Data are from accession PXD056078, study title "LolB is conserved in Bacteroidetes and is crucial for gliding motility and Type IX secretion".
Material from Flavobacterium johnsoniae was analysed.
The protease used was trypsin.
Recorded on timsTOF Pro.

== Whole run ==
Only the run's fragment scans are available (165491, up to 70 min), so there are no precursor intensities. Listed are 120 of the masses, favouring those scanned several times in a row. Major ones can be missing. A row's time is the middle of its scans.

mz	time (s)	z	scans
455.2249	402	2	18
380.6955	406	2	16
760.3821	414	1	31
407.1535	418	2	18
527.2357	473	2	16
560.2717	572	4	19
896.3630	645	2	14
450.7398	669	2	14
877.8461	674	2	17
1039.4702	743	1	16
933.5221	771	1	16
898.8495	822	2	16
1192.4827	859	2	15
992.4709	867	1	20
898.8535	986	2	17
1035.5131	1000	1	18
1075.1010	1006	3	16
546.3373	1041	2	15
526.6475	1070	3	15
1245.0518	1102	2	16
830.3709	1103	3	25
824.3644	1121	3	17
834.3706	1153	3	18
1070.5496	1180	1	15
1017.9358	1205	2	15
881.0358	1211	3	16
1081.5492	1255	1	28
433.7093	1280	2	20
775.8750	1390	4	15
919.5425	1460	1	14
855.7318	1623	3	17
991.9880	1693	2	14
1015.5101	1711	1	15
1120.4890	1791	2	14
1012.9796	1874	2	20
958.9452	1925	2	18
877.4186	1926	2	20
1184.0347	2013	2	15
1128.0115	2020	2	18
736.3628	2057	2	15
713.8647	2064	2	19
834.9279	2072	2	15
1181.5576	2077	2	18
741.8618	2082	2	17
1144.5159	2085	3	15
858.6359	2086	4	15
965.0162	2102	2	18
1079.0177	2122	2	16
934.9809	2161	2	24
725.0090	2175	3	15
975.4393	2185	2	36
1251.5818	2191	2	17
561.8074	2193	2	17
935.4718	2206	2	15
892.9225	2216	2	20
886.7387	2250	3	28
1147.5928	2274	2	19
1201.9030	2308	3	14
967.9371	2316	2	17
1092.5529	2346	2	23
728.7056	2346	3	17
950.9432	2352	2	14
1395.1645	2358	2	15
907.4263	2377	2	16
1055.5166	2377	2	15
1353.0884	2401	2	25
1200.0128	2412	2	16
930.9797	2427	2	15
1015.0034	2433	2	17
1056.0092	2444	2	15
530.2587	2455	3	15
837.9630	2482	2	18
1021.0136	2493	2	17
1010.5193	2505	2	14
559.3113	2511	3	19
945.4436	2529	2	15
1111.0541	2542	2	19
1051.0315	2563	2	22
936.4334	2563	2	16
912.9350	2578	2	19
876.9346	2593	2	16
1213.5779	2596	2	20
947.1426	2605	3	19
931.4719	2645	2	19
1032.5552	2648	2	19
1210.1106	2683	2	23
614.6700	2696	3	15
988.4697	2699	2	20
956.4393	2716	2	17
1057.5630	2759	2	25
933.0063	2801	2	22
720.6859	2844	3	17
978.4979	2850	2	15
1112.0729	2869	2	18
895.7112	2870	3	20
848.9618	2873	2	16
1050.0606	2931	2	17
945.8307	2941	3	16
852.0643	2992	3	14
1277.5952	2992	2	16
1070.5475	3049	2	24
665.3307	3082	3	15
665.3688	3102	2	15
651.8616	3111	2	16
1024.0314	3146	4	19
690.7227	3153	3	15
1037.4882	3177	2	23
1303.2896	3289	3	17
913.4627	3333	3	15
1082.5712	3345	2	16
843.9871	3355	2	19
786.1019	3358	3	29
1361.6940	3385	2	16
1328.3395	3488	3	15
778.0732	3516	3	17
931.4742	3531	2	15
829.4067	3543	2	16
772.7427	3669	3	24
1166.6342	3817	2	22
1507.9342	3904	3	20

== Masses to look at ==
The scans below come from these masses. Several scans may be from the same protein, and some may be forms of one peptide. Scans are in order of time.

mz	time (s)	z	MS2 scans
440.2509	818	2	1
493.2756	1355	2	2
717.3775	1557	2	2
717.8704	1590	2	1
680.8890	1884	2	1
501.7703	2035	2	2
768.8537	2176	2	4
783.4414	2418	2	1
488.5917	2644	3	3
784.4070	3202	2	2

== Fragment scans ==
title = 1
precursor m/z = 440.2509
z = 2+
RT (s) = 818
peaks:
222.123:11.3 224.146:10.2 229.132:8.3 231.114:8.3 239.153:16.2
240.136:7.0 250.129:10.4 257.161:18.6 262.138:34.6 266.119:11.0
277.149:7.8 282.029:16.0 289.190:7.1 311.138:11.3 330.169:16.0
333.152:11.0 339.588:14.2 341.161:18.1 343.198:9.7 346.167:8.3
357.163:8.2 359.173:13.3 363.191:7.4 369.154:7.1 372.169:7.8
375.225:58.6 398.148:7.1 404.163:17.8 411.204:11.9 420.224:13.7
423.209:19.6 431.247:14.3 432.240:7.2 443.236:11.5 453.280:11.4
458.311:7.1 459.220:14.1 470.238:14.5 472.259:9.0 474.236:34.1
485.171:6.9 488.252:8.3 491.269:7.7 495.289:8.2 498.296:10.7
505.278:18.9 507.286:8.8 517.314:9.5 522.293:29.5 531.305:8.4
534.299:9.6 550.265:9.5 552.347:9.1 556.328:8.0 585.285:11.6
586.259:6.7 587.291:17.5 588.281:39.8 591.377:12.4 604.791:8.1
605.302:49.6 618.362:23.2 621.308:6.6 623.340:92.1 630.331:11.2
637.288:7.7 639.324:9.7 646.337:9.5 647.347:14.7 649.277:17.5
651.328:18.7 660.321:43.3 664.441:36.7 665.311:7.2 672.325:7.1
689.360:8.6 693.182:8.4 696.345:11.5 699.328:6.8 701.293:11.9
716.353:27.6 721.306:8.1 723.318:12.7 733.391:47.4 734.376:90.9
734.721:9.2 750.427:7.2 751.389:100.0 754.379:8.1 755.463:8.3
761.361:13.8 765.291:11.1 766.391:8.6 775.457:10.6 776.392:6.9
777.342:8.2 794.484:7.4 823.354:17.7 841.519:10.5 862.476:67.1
Sequence: KQTFLDK [high, 99%]
Fragment assignments:
m/z 239.153: b2-H2O
m/z 240.136: b2-NH3
m/z 257.161: b2
m/z 262.138: y2
m/z 375.225: y3
m/z 431.247: p-H2O(2+)
m/z 488.252: b4-NH3
m/z 505.278: b4
m/z 522.293: y4
m/z 618.362: b5
m/z 623.340: y5
m/z 733.391: b6
m/z 734.376: y6-NH3

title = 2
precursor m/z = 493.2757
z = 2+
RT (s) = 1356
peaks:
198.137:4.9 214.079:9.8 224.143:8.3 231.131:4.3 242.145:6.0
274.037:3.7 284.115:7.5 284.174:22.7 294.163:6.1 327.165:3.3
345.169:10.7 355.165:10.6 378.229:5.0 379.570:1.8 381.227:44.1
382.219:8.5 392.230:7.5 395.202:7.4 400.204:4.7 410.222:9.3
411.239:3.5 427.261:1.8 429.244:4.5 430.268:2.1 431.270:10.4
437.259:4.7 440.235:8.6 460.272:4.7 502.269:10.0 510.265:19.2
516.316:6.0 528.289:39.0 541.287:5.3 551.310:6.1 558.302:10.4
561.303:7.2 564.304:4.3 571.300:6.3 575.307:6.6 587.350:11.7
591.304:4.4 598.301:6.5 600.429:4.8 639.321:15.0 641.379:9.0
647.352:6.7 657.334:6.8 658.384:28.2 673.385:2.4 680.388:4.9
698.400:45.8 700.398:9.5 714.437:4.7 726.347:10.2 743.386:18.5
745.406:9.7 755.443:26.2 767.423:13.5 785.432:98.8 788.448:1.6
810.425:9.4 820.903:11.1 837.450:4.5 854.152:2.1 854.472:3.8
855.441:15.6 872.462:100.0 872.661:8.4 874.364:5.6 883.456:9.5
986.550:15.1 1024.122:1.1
Sequence: ISSGIFPHK [high, 99%]
Fragment assignments:
m/z 284.174: y2
m/z 327.165: b4-H2O
m/z 381.227: y3
m/z 528.289: y4
m/z 641.379: y5
m/z 698.400: y6
m/z 767.423: y7-H2O
m/z 785.432: y7
m/z 855.441: y8-NH3
m/z 872.462: y8

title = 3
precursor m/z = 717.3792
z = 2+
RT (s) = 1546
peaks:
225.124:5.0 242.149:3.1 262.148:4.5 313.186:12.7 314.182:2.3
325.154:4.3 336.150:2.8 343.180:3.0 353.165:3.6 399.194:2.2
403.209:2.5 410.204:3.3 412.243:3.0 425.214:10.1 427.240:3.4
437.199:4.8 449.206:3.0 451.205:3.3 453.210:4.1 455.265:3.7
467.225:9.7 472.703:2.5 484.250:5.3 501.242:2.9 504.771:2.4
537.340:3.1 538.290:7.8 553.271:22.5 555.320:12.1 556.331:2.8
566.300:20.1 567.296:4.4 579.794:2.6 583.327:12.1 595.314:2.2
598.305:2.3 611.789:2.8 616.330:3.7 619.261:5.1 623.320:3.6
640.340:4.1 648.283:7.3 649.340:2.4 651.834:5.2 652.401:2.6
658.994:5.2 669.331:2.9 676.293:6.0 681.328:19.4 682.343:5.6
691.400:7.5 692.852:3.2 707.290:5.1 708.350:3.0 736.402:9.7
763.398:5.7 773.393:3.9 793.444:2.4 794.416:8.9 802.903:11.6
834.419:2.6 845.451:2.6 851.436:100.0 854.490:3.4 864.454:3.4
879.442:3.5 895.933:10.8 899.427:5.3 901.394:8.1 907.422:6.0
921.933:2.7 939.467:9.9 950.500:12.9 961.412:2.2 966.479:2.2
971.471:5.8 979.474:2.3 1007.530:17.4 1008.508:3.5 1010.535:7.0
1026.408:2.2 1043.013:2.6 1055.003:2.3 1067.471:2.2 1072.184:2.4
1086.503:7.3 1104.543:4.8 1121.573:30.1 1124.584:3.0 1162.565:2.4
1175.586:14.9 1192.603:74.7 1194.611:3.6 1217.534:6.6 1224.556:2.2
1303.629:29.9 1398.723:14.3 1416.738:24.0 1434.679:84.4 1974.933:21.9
Sequence: LQANGVGLQQYSR [high, 99%]
Fragment assignments:
m/z 225.124: b2-NH3
m/z 242.149: b2
m/z 262.148: y2
m/z 313.186: b3
m/z 410.204: b4-NH3
m/z 425.214: y3
m/z 467.225: b5-NH3
m/z 484.250: b5
m/z 553.271: y4
m/z 555.320: a6
m/z 566.300: b6-NH3
m/z 583.327: b6
m/z 623.320: b7-NH3
m/z 640.340: b7
m/z 651.834: y12-H2O(2+)
m/z 681.328: y5
m/z 736.402: b8-NH3
m/z 794.416: y6
m/z 834.419: y7-NH3
m/z 851.436: y7
m/z 864.454: b9-NH3
m/z 950.500: y8
m/z 1007.530: y9
m/z 1104.543: y10-NH3
m/z 1121.573: y10
m/z 1175.586: y11-NH3
m/z 1192.603: y11
m/z 1303.629: y12-NH3

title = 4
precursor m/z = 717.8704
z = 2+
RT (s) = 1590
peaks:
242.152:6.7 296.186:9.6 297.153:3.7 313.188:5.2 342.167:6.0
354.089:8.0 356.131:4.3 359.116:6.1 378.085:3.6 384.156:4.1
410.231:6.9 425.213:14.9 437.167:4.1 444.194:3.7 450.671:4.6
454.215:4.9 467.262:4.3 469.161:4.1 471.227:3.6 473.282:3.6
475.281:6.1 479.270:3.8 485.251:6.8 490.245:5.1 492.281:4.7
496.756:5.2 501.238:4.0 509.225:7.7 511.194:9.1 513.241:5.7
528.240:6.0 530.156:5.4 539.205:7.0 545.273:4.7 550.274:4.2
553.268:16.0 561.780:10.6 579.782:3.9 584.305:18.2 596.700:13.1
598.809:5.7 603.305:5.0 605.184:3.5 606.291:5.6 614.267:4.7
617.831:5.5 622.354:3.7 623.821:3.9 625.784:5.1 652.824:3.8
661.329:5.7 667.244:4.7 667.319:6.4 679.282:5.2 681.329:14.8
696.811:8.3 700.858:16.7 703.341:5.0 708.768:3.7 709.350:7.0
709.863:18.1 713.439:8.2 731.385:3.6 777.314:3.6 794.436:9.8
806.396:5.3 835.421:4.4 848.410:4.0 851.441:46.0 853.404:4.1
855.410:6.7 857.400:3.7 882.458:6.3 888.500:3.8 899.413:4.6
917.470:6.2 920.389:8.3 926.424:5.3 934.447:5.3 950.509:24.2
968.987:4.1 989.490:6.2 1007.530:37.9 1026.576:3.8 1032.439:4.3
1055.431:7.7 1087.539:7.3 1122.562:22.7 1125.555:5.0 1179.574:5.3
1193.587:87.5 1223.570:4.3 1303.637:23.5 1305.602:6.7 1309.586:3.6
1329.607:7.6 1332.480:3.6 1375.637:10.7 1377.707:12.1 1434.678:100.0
Against scan 3, the neutral mass is about 0.98 Da heavier. The peaks in common include that scan's b2, b3, y3, y4, y5, y7, y8 and y9. Moved by the same mass: that scan's b6 to 584.305, y10 to 1122.562, y11 to 1193.587.
Sequence: LQAN(deam)GVGLQQYSR [high, 99%]
Fragment assignments:
m/z 242.152: b2
m/z 313.188: b3
m/z 425.213: y3
m/z 553.268: y4
m/z 561.780: y10(2+)
m/z 584.305: b6
m/z 652.824: y12-NH3(2+)
m/z 661.329: y12(2+)
m/z 681.329: y5
m/z 709.350: p-NH3(2+)
m/z 851.441: y7
m/z 882.458: b9
m/z 950.509: y8
m/z 1007.530: y9
m/z 1122.562: y10
m/z 1193.587: y11
m/z 1303.637: y12-H2O

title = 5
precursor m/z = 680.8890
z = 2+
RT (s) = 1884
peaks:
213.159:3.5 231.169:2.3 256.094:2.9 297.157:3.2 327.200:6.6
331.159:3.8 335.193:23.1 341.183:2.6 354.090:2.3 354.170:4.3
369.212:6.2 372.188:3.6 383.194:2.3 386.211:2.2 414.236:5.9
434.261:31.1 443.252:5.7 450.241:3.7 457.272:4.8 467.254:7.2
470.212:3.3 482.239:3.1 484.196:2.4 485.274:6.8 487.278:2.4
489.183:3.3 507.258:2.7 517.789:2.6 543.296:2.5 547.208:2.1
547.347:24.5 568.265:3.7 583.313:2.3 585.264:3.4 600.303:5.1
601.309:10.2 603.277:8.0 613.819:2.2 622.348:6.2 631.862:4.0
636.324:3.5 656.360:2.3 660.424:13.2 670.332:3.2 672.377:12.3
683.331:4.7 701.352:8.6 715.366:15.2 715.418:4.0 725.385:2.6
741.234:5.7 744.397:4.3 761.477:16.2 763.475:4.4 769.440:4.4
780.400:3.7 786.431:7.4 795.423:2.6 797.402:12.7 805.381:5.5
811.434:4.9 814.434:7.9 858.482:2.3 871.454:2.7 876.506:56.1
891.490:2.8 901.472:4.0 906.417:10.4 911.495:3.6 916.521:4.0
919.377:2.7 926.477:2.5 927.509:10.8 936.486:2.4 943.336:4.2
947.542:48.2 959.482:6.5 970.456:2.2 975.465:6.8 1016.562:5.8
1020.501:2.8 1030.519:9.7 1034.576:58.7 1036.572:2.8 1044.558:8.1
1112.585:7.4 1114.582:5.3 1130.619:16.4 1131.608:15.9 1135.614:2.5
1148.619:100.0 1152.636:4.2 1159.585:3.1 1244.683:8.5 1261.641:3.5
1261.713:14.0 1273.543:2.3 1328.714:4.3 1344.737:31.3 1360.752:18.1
Sequence: VLNSADTIIVTSK [high, 99%]
Fragment assignments:
m/z 213.159: b2
m/z 327.200: b3
m/z 335.193: y3
m/z 414.236: b4
m/z 434.261: y4
m/z 443.252: internal DTII
m/z 485.274: b5
m/z 517.789: y10(2+)
m/z 547.347: y5
m/z 600.303: b6
m/z 622.348: y12-H2O(2+)
m/z 660.424: y6
m/z 672.377: p-NH3(2+)
m/z 683.331: b7-H2O
m/z 701.352: b7
m/z 761.477: y7
m/z 797.402: b8-NH3
m/z 814.434: b8
m/z 876.506: y8
m/z 927.509: b9
m/z 947.542: y9
m/z 1016.562: y10-H2O
m/z 1034.576: y10
m/z 1130.619: y11-H2O
m/z 1131.608: y11-NH3
m/z 1148.619: y11
m/z 1244.683: y12-NH3
m/z 1261.713: y12

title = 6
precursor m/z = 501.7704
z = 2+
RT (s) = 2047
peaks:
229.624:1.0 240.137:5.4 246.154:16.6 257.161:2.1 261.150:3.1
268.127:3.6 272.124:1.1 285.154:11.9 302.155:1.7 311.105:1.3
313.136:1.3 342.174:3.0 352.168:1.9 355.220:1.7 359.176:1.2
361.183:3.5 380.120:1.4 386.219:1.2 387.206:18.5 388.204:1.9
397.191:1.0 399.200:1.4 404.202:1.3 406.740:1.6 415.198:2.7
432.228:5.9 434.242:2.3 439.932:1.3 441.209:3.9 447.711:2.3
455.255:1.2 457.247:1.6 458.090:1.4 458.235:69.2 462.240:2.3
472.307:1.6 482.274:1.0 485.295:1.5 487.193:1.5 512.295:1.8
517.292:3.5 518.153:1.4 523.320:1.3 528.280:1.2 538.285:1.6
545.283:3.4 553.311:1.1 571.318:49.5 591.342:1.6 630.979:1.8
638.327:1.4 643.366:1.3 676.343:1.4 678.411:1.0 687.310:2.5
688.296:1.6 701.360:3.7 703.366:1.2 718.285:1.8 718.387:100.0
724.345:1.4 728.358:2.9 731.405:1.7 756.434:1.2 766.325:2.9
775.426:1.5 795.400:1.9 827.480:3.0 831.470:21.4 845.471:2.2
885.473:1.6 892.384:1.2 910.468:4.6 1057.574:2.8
Sequence: GNLFIPDAR [high, 99%]
Fragment assignments:
m/z 229.624: y4(2+)
m/z 246.154: y2
m/z 257.161: a3
m/z 268.127: b3-NH3
m/z 285.154: b3
m/z 361.183: y3
m/z 415.198: b4-NH3
m/z 432.228: b4
m/z 441.209: y4-NH3
m/z 458.235: y4
m/z 528.280: b5-NH3
m/z 553.311: y5-H2O
m/z 571.318: y5
m/z 701.360: y6-NH3
m/z 718.387: y6
m/z 831.470: y7

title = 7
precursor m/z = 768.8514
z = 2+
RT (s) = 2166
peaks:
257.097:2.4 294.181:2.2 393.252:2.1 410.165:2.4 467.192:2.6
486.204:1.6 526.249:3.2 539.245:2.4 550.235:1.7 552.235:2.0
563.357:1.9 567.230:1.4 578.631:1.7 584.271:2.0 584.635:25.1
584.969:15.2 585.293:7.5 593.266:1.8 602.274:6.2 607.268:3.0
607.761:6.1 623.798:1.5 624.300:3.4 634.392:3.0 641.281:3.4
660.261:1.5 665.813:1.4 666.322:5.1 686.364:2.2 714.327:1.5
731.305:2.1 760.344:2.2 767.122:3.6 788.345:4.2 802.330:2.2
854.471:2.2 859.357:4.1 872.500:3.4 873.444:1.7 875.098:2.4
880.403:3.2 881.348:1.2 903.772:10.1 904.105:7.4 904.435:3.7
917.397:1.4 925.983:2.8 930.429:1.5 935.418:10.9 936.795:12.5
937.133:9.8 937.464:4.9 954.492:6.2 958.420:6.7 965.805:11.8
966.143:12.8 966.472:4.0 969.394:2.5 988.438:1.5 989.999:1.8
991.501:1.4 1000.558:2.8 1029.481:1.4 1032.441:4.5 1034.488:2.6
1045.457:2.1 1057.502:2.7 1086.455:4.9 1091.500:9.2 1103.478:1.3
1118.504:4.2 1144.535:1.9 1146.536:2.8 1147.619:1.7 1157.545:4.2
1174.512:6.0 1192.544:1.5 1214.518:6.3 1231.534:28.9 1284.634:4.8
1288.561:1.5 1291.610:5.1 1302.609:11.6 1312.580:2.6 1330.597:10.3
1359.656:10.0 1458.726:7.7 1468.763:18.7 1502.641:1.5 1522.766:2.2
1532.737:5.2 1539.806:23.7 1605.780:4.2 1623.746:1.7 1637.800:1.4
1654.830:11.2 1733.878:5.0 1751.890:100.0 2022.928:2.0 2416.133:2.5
Sequence: ETNTGVFFDYSEK [fairly high, 90%]
Fragment assignments:
m/z 526.249: y4
m/z 584.271: b6-H2O
m/z 602.274: b6
m/z 641.281: y5
m/z 760.344: p-NH3(2+)
m/z 788.345: y6
m/z 917.397: y7-H2O
m/z 935.418: y7
m/z 1034.488: y8
m/z 1091.500: y9
m/z 1174.512: b10
m/z 1192.544: y10
m/z 1288.561: y11-H2O

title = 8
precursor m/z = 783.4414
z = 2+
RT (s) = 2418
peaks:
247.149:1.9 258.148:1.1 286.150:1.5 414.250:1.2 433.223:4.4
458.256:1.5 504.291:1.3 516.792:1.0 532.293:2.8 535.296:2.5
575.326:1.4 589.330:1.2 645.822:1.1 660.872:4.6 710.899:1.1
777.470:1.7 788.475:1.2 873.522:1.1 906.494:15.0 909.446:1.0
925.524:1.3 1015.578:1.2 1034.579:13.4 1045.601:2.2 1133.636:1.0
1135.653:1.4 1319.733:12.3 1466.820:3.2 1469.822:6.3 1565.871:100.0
Sequence: VFWVKPSVAYLEK [high, 99%]
Fragment assignments:
m/z 247.149: b2
m/z 258.148: y2-H2O
m/z 414.250: internal WVK
m/z 433.223: b3
m/z 532.293: b4
m/z 589.330: b10(2+)
m/z 906.494: y8
m/z 925.524: b8-H2O
m/z 1034.579: y9
m/z 1133.636: y10
m/z 1319.733: y11
m/z 1466.820: y12
m/z 1565.871: p

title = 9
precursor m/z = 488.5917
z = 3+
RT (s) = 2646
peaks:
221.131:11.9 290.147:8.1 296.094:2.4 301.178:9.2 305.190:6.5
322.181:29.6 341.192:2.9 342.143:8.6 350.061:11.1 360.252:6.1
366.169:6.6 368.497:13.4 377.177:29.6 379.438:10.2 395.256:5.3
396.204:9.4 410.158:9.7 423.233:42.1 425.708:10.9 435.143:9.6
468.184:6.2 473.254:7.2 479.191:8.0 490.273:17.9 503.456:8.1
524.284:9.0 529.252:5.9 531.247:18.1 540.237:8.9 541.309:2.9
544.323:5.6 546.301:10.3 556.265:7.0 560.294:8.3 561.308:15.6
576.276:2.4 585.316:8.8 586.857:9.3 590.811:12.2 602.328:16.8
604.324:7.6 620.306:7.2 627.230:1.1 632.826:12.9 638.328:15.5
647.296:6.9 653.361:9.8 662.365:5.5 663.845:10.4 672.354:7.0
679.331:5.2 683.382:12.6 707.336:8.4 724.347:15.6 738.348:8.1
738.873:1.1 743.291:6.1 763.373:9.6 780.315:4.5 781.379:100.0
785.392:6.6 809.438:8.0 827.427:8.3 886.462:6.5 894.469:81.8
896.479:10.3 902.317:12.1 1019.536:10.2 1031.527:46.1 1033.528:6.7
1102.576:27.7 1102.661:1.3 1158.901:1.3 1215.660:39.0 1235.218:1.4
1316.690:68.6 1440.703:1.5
Sequence: FTLAHIGSFLSDR [high, 99%]
Fragment assignments:
m/z 221.131: a2
m/z 290.147: y2
m/z 377.177: y3
m/z 423.233: internal TLAH
m/z 620.306: y5-NH3
m/z 683.382: b6
m/z 707.336: y6-NH3
m/z 763.373: y7-H2O
m/z 781.379: y7
m/z 809.438: b8-H2O
m/z 827.427: b8
m/z 894.469: y8
m/z 1031.527: y9
m/z 1102.576: y10
m/z 1215.660: y11
m/z 1316.690: y12

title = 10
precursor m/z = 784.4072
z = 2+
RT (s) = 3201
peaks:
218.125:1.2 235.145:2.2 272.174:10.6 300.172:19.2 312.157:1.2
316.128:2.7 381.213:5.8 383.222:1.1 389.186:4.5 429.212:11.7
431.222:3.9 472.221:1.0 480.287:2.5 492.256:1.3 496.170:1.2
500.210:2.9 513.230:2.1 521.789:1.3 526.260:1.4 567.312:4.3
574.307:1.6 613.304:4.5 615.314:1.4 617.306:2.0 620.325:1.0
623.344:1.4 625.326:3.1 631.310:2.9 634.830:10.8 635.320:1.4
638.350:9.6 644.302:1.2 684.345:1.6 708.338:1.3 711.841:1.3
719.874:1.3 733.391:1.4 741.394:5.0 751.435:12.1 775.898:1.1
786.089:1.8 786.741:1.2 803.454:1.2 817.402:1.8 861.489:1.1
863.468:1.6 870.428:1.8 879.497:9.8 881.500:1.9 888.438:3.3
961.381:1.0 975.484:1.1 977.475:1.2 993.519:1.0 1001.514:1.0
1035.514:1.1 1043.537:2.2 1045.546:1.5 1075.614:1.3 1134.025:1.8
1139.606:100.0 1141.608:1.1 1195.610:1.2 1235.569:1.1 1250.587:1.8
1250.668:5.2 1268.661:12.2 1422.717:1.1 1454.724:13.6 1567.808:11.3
Sequence: IWEPYQLASVFSK [high, 99%]
Fragment assignments:
m/z 272.174: a2
m/z 300.172: b2
m/z 316.128: internal WE
m/z 381.213: y3
m/z 429.212: b3
m/z 480.287: y4
m/z 521.789: y9(2+)
m/z 526.260: b4
m/z 567.312: y5
m/z 634.830: y11(2+)
m/z 638.350: y6
m/z 751.435: y7
m/z 775.898: p-NH3(2+)
m/z 817.402: b6
m/z 861.489: y8-H2O
m/z 879.497: y8
m/z 1001.514: b8
m/z 1139.606: y10
m/z 1268.661: y11
m/z 1454.724: y12
m/z 1567.808: p

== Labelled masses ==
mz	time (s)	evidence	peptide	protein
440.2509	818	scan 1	KQTFLDK	Glycosyltransferase Family 4 (A0A1M5NYJ2)
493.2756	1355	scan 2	ISSGIFPHK	Glycosyltransferase Family 4 (A0A1M5NYJ2)
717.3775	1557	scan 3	LQANGVGLQQYSR	Glycosyltransferase Family 4 (A0A1M5NYJ2)
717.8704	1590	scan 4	LQAN(deam)GVGLQQYSR	Glycosyltransferase Family 4 (A0A1M5NYJ2)
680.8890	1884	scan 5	VLNSADTIIVTSK	Glycosyltransferase Family 4 (A0A1M5NYJ2)
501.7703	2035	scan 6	GNLFIPDAR	Glycosyltransferase Family 4 (A0A1M5NYJ2)
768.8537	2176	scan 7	ETNTGVFFDYSEK	Glycosyltransferase Family 4 (A0A1M5NYJ2)
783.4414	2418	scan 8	VFWVKPSVAYLEK	Glycosyltransferase Family 4 (A0A1M5NYJ2)
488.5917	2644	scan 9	FTLAHIGSFLSDR	Glycosyltransferase Family 4 (A0A1M5NYJ2)
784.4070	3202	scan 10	IWEPYQLASVFSK	Glycosyltransferase Family 4 (A0A1M5NYJ2)

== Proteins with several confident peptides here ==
- Scans 1, 2, 3, 4, 5, 6, 7, 8, 9 and 10: 9 peptides of Glycosyltransferase Family 4 (SAMN05444388_105171, A0A1M5NYJ2). These scans cover residues 70-82, 88-96, 98-104, 111-132, 200-212, 247-259, 372-384 and 403-415 of its 427 residues.